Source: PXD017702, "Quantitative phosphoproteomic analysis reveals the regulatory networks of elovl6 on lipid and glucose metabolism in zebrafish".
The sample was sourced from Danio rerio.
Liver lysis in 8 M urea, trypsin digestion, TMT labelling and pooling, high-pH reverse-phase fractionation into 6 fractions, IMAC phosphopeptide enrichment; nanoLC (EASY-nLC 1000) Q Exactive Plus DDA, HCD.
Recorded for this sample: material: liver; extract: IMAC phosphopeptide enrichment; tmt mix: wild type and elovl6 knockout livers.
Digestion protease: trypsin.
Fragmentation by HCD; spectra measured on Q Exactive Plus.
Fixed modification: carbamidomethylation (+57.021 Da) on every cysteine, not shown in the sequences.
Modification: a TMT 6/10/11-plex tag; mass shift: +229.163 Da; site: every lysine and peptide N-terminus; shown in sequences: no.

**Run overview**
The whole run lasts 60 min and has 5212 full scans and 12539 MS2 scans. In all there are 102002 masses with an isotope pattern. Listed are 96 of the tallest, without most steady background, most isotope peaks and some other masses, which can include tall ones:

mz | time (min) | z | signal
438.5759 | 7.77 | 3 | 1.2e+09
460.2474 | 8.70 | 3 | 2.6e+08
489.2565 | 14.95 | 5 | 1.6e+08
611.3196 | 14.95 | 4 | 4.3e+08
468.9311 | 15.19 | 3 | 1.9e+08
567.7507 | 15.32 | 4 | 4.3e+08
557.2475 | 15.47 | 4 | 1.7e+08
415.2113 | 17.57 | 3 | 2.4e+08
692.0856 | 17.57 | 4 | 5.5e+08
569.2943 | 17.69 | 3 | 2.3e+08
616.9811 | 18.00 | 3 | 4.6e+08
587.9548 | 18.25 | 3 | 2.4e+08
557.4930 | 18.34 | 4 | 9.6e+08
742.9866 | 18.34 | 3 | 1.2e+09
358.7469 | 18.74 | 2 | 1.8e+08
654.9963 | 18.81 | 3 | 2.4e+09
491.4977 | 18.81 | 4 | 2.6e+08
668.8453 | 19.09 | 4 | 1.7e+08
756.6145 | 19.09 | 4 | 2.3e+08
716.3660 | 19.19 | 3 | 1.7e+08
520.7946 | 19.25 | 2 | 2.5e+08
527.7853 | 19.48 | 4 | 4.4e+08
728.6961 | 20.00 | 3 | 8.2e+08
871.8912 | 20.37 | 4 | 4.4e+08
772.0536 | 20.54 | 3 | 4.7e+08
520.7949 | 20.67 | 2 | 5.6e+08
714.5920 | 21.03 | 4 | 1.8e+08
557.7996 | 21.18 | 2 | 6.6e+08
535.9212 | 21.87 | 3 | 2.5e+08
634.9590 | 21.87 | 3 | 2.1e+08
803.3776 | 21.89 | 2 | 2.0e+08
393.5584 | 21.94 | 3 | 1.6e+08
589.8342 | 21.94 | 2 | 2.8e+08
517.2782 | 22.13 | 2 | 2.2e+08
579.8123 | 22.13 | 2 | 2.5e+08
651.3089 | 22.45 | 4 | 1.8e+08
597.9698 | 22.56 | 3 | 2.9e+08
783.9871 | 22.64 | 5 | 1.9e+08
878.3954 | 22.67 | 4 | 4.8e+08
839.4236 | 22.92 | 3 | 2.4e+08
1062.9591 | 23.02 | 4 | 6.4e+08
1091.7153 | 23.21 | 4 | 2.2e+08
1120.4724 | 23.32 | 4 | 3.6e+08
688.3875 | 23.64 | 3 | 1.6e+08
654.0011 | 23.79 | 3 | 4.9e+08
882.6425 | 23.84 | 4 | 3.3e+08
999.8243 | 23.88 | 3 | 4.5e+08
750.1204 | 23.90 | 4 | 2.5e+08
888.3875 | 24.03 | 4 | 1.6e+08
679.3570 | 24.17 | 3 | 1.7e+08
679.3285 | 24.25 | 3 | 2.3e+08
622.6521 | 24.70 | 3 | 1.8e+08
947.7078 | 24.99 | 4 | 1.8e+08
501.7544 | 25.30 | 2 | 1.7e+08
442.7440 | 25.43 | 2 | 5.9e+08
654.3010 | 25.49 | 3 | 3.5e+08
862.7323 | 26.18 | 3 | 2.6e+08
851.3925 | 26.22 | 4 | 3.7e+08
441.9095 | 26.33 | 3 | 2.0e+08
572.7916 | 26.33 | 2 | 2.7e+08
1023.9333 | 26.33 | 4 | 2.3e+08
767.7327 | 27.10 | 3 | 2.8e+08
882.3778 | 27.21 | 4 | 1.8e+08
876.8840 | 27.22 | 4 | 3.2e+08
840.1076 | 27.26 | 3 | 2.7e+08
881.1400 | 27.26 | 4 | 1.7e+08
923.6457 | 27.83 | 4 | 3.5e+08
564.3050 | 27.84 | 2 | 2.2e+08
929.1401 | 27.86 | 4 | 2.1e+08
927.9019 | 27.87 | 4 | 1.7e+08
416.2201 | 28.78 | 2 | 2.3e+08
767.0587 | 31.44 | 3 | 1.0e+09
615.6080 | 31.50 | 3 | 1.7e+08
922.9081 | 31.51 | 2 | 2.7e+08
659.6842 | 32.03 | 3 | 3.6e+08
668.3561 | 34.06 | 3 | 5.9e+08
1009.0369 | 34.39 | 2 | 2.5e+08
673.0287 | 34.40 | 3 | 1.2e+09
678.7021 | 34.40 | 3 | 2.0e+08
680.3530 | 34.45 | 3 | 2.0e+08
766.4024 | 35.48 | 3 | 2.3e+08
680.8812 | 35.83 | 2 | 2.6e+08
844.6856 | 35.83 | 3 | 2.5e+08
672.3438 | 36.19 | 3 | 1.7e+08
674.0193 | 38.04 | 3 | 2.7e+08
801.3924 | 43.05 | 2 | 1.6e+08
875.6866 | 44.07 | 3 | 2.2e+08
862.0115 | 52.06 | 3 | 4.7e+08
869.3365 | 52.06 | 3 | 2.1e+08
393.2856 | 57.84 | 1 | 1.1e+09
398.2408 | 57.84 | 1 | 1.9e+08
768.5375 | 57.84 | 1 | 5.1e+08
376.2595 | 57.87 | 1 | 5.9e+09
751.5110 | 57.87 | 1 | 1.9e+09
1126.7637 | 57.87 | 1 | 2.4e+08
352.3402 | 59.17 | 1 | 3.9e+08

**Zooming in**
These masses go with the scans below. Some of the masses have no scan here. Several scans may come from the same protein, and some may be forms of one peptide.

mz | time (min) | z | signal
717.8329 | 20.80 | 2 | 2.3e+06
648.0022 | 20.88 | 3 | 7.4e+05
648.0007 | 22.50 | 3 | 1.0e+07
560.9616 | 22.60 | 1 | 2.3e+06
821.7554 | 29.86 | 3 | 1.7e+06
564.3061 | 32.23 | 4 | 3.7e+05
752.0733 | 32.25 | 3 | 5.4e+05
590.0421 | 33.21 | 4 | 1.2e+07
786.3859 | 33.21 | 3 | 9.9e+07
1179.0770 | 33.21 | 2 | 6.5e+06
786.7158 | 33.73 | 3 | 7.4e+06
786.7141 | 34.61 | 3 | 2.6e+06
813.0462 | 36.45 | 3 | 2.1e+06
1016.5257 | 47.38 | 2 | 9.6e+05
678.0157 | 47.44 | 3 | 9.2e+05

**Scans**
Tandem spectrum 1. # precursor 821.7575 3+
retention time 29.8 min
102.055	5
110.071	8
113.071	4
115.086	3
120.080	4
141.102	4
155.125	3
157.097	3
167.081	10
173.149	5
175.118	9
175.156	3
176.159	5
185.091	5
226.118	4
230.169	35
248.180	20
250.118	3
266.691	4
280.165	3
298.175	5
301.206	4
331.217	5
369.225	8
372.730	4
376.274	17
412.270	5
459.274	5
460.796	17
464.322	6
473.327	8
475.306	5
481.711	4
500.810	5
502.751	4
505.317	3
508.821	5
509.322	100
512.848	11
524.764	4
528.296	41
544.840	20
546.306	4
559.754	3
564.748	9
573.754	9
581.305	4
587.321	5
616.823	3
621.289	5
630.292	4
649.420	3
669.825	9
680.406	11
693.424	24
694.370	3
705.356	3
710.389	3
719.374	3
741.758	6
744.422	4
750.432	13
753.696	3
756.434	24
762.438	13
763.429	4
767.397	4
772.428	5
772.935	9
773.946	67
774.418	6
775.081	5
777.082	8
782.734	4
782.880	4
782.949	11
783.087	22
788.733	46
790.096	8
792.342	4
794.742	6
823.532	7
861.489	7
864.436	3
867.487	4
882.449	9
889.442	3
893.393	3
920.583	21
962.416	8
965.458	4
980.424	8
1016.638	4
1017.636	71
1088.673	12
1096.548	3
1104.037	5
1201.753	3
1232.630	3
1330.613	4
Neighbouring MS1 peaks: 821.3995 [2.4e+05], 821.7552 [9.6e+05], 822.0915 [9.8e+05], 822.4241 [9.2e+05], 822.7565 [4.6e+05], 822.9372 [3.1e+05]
First choice: TQS(+79.97)PS(+79.97)TSPSLAPPPKPPR, tentative, 50%; alternatively TQS(+79.97)PSTS(+79.97)PSLAPPPKPPR, doubtful, 30%; alternatively TQS(+79.97)PST(+79.97)SPSLAPPPKPPR, doubtful, 10%; alternatively TQSPS(+79.97)TS(+79.97)PSLAPPPKPPR, doubtful, 5%
These differ only in where the modification sits.
Protein: Cdc42 effector protein 2 isoform X1 (cdc42ep2, A0AC58JIX6)
What each peak is (best match): 509.322 y7²⁺; 1017.636 y7; 528.296 b3-H3PO4; 230.169 whole tag; 693.424 y11²⁺; 920.583 y6; 544.840 y8²⁺; 460.796 y6²⁺; 1088.673 y8; 175.118 y1; 369.225 y3; 980.424 b7-H3PO4; 823.532 y5; 500.810 y7-NH3²⁺; 459.274 b2; 298.175 internal-PSL; 331.217 b1; 412.270 y5²⁺; 792.342 b5-H3PO4; 1201.753 y9; 280.165 internal-PSL-H2O; 649.420 internal-PPPK; 1096.548 b16²⁺; 893.393 b6-H3PO4

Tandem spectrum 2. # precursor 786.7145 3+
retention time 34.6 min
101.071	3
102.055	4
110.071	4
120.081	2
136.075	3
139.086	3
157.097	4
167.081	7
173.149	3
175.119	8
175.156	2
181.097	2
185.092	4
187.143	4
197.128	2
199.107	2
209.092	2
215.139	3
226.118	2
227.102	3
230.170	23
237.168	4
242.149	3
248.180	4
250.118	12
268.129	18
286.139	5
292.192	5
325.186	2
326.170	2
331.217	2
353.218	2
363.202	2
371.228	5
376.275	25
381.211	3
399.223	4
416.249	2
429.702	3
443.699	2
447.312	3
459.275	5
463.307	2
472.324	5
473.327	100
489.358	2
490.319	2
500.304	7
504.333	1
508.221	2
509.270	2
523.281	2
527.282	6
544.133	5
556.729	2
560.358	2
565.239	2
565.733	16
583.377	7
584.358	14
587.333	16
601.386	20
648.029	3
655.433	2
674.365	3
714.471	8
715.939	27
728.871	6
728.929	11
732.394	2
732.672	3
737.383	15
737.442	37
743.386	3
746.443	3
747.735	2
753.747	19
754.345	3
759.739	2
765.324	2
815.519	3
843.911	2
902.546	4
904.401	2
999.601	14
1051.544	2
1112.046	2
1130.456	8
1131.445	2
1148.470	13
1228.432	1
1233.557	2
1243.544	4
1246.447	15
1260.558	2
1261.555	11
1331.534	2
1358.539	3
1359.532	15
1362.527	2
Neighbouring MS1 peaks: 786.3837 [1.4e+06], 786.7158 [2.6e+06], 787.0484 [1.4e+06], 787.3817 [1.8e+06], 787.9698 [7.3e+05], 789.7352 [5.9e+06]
First choice: TQQ(+0.98)SS(+79.97)CEDLPSTIQPK, leaning, 65%; alternatively TQQSS(+79.97)CEDLPSTIQPK selected as M+1, doubtful, 20%
A deamidated peptide is hard to tell from a heavier isotope of the unmodified one.
Protein: Peripheral plasma membrane protein CASK (caska, A0A8M6Z2H1)
What each peak is (best match): 473.327 y2; 376.275 y1; 230.170 whole tag; 601.386 y3; 268.129 internal-PST-H2O; 1246.447 b8; 1359.532 b9; 584.358 y3-NH3; 999.601 y7; 1148.470 b8-H3PO4; 1261.555 b9-H3PO4; 714.471 y4; 583.377 y3-H2O; 500.304 y7²⁺; 527.282 internal-PSTIQ; 286.139 internal-PST; 459.275 b2; 237.168 y2²⁺; 902.546 y6; 102.055 Imm-E; 399.223 internal-LPST; 101.071 Imm-Q; 815.519 y5; 326.170 internal-DLP; 1331.534 a9; 331.217 b1; 904.401 b6-H3PO4; 1228.432 b8-H2O

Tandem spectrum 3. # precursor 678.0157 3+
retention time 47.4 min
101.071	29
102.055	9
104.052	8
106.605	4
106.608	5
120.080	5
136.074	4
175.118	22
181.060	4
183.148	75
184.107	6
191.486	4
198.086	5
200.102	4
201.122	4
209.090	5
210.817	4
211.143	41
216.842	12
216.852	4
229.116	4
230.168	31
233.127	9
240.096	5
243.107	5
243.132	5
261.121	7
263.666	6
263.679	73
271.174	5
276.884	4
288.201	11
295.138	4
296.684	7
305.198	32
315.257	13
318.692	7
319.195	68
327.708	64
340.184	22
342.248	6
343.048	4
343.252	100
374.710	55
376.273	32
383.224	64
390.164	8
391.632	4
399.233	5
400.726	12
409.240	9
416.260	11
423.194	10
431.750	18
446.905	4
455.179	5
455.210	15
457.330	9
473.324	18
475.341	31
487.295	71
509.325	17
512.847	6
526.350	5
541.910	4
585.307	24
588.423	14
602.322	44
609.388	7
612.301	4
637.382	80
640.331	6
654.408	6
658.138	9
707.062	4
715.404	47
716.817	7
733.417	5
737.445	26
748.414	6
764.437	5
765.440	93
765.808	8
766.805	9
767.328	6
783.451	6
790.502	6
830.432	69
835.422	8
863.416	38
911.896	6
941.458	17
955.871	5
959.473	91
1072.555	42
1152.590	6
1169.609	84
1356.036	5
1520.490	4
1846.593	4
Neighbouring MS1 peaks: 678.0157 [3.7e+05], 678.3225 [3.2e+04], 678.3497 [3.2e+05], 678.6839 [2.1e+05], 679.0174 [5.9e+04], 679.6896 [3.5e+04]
First choice: LPS(+79.97)QQPLEDLDAQLR, confident, 99%
Protein: non-specific serine/threonine protein kinase (wnk1b, A0A8M9PJN9)
What each peak is: 343.252 b1; 765.440 b5-H3PO4; 959.473 y8; 1169.609 y10; 637.382 b4-H3PO4; 183.148 internal-PL-CO; 487.295 y4; 830.432 y7; 715.404 y6; 602.322 y5; 1072.555 y9; 211.143 internal-PL; 863.416 b5; 230.168 whole tag; 101.071 Imm-Q; 585.307 y10²⁺; 340.184 internal-PLE; 175.118 y1; 941.458 y8-H2O; 509.325 b3-H3PO4; 455.210 internal-PLED; 315.257 a1; 288.201 y2; 416.260 y3; 102.055 Imm-E; 835.422 a5; 1152.590 y10-NH3; 640.331 y11-H2O²⁺; 399.233 y3-NH3; 243.132 internal-LE; 271.174 y2-NH3; 200.102 internal-AQ; 229.116 internal-DL; 201.122 internal-DL-CO

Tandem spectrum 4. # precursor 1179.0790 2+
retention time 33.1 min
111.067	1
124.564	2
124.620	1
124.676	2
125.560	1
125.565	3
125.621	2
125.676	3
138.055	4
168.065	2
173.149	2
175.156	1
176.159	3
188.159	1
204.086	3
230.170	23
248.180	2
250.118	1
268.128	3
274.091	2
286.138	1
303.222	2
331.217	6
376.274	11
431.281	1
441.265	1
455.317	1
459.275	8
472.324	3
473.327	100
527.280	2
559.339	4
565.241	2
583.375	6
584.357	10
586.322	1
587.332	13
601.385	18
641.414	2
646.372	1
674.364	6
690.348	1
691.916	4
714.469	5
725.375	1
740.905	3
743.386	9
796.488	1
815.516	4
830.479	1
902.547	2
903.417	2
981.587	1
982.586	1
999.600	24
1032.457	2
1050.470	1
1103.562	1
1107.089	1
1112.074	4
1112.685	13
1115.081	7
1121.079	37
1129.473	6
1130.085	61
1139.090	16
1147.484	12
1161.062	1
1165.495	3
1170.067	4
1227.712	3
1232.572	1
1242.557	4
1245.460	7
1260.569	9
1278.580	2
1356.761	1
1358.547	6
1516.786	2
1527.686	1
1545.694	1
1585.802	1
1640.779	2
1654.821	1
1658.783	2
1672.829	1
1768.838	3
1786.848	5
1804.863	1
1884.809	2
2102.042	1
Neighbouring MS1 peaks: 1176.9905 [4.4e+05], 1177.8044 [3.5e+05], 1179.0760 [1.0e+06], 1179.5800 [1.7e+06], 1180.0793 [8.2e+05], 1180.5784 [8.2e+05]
First choice: TQQSS(+79.97)CEDLPSTIQPK, confident, 98%
Protein: Peripheral plasma membrane protein CASK (caska, A0A8M6Z2H1)
What each peak is: 473.327 y2; 1130.085 precursor-H3PO4²⁺; 999.600 y7; 230.170 whole tag; 601.385 y3; 1112.685 y8; 587.332 b3; 1147.484 b8-H3PO4; 376.274 y1; 584.357 y3-NH3; 743.386 b5-H3PO4; 1260.569 b9-H3PO4; 459.275 b2; 1245.460 b8; 331.217 b1; 583.375 y3-H2O; 1358.547 b9; 674.364 b4; 714.469 y4; 1786.848 b14-H3PO4; 1170.067 precursor-H2O²⁺; 815.516 y5; 559.339 a3; 268.128 internal-PST-H2O; 1227.712 y9; 902.547 y6; 1658.783 b13-H3PO4; 1516.786 y11; 303.222 a1; 527.280 internal-PSTIQ; 903.417 b6-H3PO4; 1884.809 b14; 1032.457 b7-H3PO4; 1356.761 y10; 455.317 y2-H2O; 982.586 y7-H2O M+1; 1672.829 y13-H3PO4; 1585.802 y12-H3PO4; 441.265 b2-H2O; 431.281 a2; 981.587 y7-H2O; 1545.694 b12-H3PO4; 646.372 a4; 286.138 internal-PST

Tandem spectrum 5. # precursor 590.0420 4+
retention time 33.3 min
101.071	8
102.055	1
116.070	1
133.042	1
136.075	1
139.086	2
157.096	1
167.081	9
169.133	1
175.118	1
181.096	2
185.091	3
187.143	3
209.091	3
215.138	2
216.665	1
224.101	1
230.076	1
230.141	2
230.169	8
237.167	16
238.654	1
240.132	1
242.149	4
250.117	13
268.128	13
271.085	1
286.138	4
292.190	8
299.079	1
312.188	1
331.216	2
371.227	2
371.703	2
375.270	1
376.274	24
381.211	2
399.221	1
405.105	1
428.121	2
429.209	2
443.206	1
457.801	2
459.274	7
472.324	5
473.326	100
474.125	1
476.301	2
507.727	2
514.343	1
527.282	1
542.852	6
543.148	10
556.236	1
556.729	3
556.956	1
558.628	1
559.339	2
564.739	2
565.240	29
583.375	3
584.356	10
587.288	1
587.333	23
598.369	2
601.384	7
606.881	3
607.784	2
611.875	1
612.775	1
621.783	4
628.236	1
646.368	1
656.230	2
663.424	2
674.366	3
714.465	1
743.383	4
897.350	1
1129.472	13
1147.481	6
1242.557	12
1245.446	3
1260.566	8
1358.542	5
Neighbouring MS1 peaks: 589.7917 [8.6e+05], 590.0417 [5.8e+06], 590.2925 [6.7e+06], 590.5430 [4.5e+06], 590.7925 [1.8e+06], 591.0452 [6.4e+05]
Same neutral mass as scan 4, in a different charge state and at about the same time. The peaks in common include that scan's b2, b3, b4, b9, y1, y2, y3 and y4.
First choice: TQQSS(+79.97)CEDLPSTIQPK, fairly confident, 95%; alternatively TQQS(+79.97)SCEDLPSTIQPK, doubtful, 5%
These differ only in where the modification sits.
Protein: Peripheral plasma membrane protein CASK (caska, A0A8M6Z2H1)
What each peak is (best match): 473.326 y2; 376.274 y1; 587.333 b3; 237.167 y2²⁺; 268.128 internal-PST-H2O; 584.356 y3-NH3; 167.081 internal-PS-H2O; 230.169 whole tag; 1260.566 b9-H3PO4; 101.071 Imm-Q; 601.384 y3; 459.274 b2; 1147.481 b8-H3PO4; 1358.542 b9; 743.383 b5-H3PO4; 242.149 internal-IQ; 286.138 internal-PST; 583.375 y3-H2O; 187.143 internal-TI-CO; 674.366 b4; 185.091 internal-PS; 215.138 internal-TI; 331.216 b1; 559.339 a3; 157.096 internal-PS-CO; 527.282 internal-PSTIQ; 399.221 internal-LPST; 714.465 y4; 405.105 internal-CED; 133.042 Imm-C(cam); 646.368 a4; 102.055 Imm-E

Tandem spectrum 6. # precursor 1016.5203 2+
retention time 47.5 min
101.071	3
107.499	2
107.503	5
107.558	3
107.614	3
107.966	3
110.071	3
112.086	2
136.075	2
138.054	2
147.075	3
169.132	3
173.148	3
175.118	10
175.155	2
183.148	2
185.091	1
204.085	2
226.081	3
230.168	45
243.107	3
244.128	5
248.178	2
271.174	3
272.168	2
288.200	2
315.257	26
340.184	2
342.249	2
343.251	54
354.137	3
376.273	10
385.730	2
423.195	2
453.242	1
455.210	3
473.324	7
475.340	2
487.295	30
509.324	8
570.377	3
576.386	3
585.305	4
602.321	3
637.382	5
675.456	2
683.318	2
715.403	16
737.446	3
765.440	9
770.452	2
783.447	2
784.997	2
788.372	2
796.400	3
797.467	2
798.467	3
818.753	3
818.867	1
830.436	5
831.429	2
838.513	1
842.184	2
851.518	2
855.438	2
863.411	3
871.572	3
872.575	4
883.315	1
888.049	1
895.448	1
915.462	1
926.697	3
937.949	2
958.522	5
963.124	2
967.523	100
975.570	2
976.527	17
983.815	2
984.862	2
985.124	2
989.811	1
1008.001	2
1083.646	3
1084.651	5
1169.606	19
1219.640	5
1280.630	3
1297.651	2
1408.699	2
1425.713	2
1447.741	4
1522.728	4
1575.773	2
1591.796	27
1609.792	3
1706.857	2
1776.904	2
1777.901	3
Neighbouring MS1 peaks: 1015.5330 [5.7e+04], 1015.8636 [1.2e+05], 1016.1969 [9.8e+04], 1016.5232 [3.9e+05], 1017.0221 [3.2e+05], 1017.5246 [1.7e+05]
The same neutral mass as scan 3, at another charge and at about the same time. Shared peaks include scan 3's y1, y2, y4, y5, y6, y7, y10 and y10²⁺.
First choice: LPS(+79.97)QQPLEDLDAQLR, confident, 99%
Protein: non-specific serine/threonine protein kinase (wnk1b, A0A8M9PJN9)
What each peak is: 967.523 precursor-H3PO4²⁺; 343.251 b1; 230.168 whole tag; 487.295 y4; 1591.796 y14-H3PO4; 315.257 a1; 1169.606 y10; 715.403 y6; 175.118 y1; 765.440 b5-H3PO4; 509.324 b3-H3PO4; 830.436 y7; 637.382 b4-H3PO4; 1219.640 b9-H3PO4; 585.305 y10²⁺; 1447.741 b11-H3PO4; 863.411 b5; 101.071 Imm-Q; 602.321 y5; 1280.630 y11-NH3; 455.210 internal-PLED; 271.174 y2-NH3; 796.400 y14-H3PO4²⁺; 112.086 Imm-R-NH3; 1425.713 y12; 683.318 internal-PLEDLD; 1408.699 y12-NH3; 975.570 b7-H3PO4; 288.200 y2; 1008.001 precursor-NH3²⁺; 340.184 internal-PLE

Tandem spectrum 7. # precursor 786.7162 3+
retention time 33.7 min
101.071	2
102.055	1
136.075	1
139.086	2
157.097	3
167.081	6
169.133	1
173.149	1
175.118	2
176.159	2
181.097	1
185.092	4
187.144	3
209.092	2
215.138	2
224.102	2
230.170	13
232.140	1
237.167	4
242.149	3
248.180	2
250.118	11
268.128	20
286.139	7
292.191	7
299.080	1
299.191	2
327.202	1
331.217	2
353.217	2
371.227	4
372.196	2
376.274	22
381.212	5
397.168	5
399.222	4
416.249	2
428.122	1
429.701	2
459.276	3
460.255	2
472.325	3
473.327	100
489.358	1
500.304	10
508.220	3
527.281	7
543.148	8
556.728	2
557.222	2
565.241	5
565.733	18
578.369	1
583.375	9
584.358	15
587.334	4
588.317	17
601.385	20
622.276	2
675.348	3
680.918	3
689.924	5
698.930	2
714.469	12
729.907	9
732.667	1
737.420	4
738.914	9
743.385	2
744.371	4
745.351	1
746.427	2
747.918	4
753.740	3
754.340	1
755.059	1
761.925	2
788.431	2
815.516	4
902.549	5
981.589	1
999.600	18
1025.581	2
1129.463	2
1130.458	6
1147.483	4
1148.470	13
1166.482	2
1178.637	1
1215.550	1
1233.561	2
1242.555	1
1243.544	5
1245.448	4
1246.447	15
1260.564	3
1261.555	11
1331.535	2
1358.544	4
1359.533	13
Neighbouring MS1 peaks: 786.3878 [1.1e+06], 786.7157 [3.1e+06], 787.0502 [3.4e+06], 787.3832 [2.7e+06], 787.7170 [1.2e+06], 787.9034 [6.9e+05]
First choice: TQQS(+79.97)SCEDLPSTIQPK selected as M+1, tentative, 40%; alternatively TQQ(+0.98)S(+79.97)SCEDLPSTIQPK, doubtful, 25%; alternatively TQQSS(+79.97)CEDLPSTIQPK selected as M+1, doubtful, 20%; alternatively TQ(+0.98)QS(+79.97)SCEDLPSTIQPK, doubtful, 10%
Protein: Peripheral plasma membrane protein CASK (caska, A0A8M6Z2H1)
What each peak is (best match): 473.327 y2; 376.274 y1; 601.385 y3; 268.128 internal-PST-H2O; 999.600 y7; 584.358 y3-NH3; 230.170 whole tag; 714.469 y4; 500.304 y7²⁺; 583.375 y3-H2O; 286.139 internal-PST; 527.281 internal-PSTIQ; 167.081 internal-PS-H2O; 902.549 y6; 399.222 internal-LPST; 587.334 b3; 185.092 internal-PS; 815.516 y5; 1358.544 b9; 1147.483 b8-H3PO4; 237.167 y2²⁺; 157.097 internal-PS-CO; 1260.564 b9-H3PO4; 187.144 internal-TI-CO; 459.276 b2; 242.149 internal-IQ; 101.071 Imm-Q; 215.138 internal-TI; 331.217 b1; 743.385 b5-H3PO4; 981.589 y7-H2O; 102.055 Imm-E

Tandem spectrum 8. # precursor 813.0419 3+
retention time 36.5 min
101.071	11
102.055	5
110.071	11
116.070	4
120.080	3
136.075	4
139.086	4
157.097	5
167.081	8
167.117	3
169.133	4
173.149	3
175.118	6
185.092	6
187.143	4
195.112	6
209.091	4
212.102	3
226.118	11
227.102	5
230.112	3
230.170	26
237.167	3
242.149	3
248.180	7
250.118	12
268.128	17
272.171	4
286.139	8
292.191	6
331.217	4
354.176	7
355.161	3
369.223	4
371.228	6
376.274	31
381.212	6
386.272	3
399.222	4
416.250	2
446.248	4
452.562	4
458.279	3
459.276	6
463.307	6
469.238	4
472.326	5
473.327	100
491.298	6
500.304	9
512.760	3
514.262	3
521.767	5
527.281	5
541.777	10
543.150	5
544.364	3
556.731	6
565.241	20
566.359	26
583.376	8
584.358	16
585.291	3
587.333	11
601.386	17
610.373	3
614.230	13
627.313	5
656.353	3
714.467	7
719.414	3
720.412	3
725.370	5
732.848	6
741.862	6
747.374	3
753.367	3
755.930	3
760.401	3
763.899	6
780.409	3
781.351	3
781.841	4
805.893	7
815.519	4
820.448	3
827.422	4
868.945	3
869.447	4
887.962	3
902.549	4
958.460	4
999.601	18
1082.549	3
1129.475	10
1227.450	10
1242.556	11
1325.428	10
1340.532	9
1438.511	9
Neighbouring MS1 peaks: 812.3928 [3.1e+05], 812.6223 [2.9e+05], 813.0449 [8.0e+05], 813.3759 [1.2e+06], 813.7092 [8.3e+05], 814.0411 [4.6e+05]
Against scan 4, this peptide measures about 79.96 Da heavier. The peaks in common include that scan's b3, y1, y2, y3, y4, y5, y6 and y7. Shifted by that mass: that scan's b8 to 1325.428, b9 to 1438.511.
First choice: TQQS(+79.97)S(+79.97)CEDLPSTIQPK, confident, 99%
Protein: Peripheral plasma membrane protein CASK (caska, A0A8M6Z2H1)
What each peak is: 473.327 y2; 376.274 y1; 230.170 whole tag; 999.601 y7; 268.128 internal-PST-H2O; 601.386 y3; 584.358 y3-NH3; 587.333 b3; 101.071 Imm-Q; 1227.450 b8-H3PO4; 1325.428 b8; 500.304 y7²⁺; 1340.532 b9-H3PO4; 1438.511 b9; 583.376 y3-H2O; 286.139 internal-PST; 714.467 y4; 459.276 b2; 491.298 y7-H2O²⁺; 527.281 internal-PSTIQ; 102.055 Imm-E; 399.222 internal-LPST; 902.549 y6; 815.519 y5; 331.217 b1; 656.353 b4-H3PO4; 237.167 y2²⁺

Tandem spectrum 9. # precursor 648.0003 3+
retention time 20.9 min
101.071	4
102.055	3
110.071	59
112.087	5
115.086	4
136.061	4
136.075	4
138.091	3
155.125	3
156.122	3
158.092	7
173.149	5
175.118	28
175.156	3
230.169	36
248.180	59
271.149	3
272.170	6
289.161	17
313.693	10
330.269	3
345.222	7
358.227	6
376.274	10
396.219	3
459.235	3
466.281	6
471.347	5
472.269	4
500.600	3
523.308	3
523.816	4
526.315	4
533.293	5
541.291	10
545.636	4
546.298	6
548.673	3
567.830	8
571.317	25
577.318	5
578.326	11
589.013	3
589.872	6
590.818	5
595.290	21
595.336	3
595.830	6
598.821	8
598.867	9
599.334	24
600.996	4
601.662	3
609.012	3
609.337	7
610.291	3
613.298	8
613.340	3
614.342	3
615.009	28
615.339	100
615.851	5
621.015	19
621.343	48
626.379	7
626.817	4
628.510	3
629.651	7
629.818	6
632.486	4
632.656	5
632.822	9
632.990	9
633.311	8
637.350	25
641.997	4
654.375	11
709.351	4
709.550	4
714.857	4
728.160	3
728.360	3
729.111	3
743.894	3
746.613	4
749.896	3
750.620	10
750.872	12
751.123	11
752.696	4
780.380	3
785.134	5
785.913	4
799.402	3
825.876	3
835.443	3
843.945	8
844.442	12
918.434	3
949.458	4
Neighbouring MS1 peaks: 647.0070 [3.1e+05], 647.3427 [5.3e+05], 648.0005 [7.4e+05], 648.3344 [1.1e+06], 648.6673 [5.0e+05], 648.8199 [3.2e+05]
First choice: QKSECVT(+79.97)PEAVR, confident, 99%
Protein: Peroxisomal multifunctional enzyme type 2 (hsd17b4, Q8AYH1)
What each peak is: 615.339 precursor-H3PO4³⁺; 230.169 whole tag; 175.118 y1; 637.350 b7-H3PO4²⁺; 571.317 y5; 345.222 y3; 158.092 y1-NH3; 546.298 b5²⁺; 358.227 b1; 595.830 b6²⁺; 466.281 b4²⁺; 112.087 Imm-R-NH3; 785.913 b10-H3PO4²⁺; 641.997 precursor-H2O³⁺; 101.071 Imm-Q; 835.443 b11-H3PO4²⁺; 102.055 Imm-E; 743.894 y11-H3PO4²⁺

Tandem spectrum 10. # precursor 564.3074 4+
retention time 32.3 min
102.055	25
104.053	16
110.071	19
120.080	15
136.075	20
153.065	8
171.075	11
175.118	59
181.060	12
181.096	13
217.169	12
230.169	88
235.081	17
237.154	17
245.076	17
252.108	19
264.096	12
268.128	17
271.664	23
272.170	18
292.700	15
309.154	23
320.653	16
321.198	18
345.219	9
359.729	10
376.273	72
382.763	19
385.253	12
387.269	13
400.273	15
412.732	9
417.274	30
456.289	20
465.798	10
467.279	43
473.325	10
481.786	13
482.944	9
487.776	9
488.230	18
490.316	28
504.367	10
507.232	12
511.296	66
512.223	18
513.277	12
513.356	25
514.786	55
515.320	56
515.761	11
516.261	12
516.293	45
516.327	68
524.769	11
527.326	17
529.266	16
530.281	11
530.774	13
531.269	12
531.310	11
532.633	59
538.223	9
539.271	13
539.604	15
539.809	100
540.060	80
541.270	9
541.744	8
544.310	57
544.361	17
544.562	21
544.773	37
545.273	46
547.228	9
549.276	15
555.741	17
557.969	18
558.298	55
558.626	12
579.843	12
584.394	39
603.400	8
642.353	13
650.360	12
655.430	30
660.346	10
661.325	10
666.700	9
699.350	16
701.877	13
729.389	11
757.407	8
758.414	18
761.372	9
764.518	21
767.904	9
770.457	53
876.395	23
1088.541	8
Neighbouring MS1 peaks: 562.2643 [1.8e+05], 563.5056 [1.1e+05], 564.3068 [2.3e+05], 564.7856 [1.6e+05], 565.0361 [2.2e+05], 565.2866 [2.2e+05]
First choice: SRS(+79.97)VIEDEVVMRPAK, fairly confident, 90%; alternatively S(+79.97)RSVIEDEVVMRPAK, doubtful, 10%
These differ only in where the modification sits.
Protein: Bromodomain-containing protein 2 (brd2a, A8CYR1)
What each peak is (best match): 539.809 precursor-H3PO4⁴⁺; 230.169 whole tag; 540.060 precursor-H3PO4⁴⁺ M+1; 376.273 y1; 515.320 y7²⁺; 102.055 Imm-E; 271.664 b3-H3PO4²⁺; 758.414 y11²⁺; 321.198 b4-H3PO4²⁺; 544.361 y3; 237.154 b2²⁺; 320.653 b3²⁺; 104.053 Imm-M; 701.877 y10²⁺; 579.843 y8²⁺

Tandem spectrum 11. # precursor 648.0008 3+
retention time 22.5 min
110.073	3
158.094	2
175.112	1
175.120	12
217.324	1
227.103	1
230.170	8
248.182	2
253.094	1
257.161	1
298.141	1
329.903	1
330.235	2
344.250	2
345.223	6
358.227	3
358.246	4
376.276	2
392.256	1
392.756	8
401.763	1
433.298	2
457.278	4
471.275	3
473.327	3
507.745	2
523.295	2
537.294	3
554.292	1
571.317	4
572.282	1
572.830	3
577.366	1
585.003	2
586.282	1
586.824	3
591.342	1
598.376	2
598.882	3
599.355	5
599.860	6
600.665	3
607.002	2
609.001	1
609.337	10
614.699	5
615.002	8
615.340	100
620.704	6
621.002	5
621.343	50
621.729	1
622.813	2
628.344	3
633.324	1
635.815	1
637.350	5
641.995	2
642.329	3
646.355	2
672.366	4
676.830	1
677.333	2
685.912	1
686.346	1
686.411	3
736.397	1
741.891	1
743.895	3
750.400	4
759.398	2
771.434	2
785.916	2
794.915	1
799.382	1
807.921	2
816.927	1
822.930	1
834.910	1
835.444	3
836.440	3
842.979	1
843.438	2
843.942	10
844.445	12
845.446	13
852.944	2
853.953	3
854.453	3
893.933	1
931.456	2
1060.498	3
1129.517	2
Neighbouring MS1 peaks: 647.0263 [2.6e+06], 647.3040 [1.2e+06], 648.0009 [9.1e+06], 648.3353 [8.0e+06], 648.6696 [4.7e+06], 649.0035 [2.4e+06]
The same precursor as scan 9, but 2 min later. A modification may sit on another residue here, which would move the fragments between the two sites. The peaks in common include that scan's b1, y1, y3 and y5.
First choice: QKS(+79.97)ECVTPEAVR, confident, 99%
Protein: Peroxisomal multifunctional enzyme type 2 (hsd17b4, Q8AYH1)
What each peak is: 615.340 precursor-H3PO4³⁺; 175.120 y1; 230.170 whole tag; 392.756 b3-H3PO4²⁺; 345.223 y3; 637.350 b7-H3PO4²⁺; 571.317 y5; 750.400 b9-H3PO4²⁺; 457.278 b4-H3PO4²⁺; 358.246 b2²⁺; 672.366 y6; 537.294 b5-H3PO4²⁺; 358.227 b1; 642.329 precursor-NH3³⁺; 743.895 y11-H3PO4²⁺; 1060.498 y9; 835.444 b11-H3PO4²⁺; 586.824 b6-H3PO4²⁺; 785.916 b10-H3PO4²⁺; 771.434 y7; 677.333 b7-H2O²⁺; 641.995 precursor-H2O³⁺; 931.456 y8; 158.094 y1-NH3; 1129.517 y10-H3PO4; 330.235 a1; 298.141 internal-PEA; 227.103 internal-PE; 799.382 b9²⁺; 554.292 y5-NH3; 635.815 b6²⁺; 257.161 y2-NH3; 834.910 b10²⁺; 586.282 b5²⁺; 686.346 b7²⁺

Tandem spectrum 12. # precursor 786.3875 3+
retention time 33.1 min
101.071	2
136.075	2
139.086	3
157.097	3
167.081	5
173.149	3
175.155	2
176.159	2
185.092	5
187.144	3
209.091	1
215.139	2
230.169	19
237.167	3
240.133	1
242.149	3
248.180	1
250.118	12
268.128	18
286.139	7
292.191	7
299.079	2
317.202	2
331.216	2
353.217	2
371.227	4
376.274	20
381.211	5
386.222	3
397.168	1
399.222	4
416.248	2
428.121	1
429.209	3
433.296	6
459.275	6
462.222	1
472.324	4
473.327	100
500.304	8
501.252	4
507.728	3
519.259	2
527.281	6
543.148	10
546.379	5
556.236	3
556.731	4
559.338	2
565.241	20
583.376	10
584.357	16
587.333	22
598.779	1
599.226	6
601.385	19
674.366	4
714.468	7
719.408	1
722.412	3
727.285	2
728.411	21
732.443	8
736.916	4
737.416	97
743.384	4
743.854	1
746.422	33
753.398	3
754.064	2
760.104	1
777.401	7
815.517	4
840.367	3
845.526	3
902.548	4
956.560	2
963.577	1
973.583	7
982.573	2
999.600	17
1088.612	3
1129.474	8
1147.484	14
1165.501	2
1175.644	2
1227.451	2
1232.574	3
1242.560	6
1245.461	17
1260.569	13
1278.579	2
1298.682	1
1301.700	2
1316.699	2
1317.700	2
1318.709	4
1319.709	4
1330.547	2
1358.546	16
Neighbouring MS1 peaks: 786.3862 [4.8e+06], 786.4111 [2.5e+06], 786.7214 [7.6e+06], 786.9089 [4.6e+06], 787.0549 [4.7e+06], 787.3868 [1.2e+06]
The same neutral mass as scan 5, at another charge and at about the same time. The peaks in common include that scan's b3, b4, b9, y1, y2, y2²⁺, y3 and y4.
First choice: TQQSS(+79.97)CEDLPSTIQPK, fairly confident, 95%
Protein: Peripheral plasma membrane protein CASK (caska, A0A8M6Z2H1)
What each peak is: 473.327 y2; 587.333 b3; 376.274 y1; 601.385 y3; 230.169 whole tag; 268.128 internal-PST-H2O; 999.600 y7; 1245.461 b8; 1358.546 b9; 584.357 y3-NH3; 1147.484 b8-H3PO4; 1260.569 b9-H3PO4; 583.376 y3-H2O; 500.304 y7²⁺; 286.139 internal-PST; 714.468 y4; 527.281 internal-PSTIQ; 459.275 b2; 815.517 y5; 743.384 b5-H3PO4; 674.366 b4; 902.548 y6; 399.222 internal-LPST; 237.167 y2²⁺; 101.071 Imm-Q; 982.573 y7-NH3; 559.338 a3; 331.216 b1; 1227.451 b8-H2O; 1330.547 a9

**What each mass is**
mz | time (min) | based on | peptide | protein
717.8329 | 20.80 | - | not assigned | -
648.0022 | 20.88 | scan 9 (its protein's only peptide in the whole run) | QKSECVT(+79.97)PEAVR | hsd17b4 (rests on one peptide)
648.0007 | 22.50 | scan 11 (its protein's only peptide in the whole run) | QKS(+79.97)ECVTPEAVR | hsd17b4 (rests on one peptide)
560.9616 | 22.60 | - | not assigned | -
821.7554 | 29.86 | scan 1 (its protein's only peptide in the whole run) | TQS(+79.97)PS(+79.97)TSPSLAPPPKPPR (site uncertain) | cdc42ep2 (rests on one peptide)
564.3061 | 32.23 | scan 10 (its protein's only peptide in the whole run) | SRS(+79.97)VIEDEVVMRPAK (site uncertain) | brd2a (rests on one peptide)
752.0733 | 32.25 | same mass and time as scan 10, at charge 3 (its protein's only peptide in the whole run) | SRS(+79.97)VIEDEVVMRPAK (site uncertain) | brd2a (rests on one peptide)
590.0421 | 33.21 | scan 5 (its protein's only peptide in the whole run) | TQQSS(+79.97)CEDLPSTIQPK (site uncertain) | caska (rests on one peptide)
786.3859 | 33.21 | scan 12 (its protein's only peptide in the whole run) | TQQSS(+79.97)CEDLPSTIQPK | caska (rests on one peptide)
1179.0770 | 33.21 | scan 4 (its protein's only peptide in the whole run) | TQQSS(+79.97)CEDLPSTIQPK | caska (rests on one peptide)
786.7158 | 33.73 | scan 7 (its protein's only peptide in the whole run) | TQQS(+79.97)SCEDLPSTIQPK selected as M+1 (modification uncertain) | caska (rests on one peptide)
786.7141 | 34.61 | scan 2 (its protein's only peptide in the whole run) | TQQ(+0.98)SS(+79.97)CEDLPSTIQPK (uncertain) | caska (rests on one peptide)
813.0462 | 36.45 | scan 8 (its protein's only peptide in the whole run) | TQQS(+79.97)S(+79.97)CEDLPSTIQPK | caska (rests on one peptide)
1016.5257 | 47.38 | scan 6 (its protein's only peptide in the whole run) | LPS(+79.97)QQPLEDLDAQLR | wnk1b (rests on one peptide)
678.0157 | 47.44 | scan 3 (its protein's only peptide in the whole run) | LPS(+79.97)QQPLEDLDAQLR | wnk1b (rests on one peptide)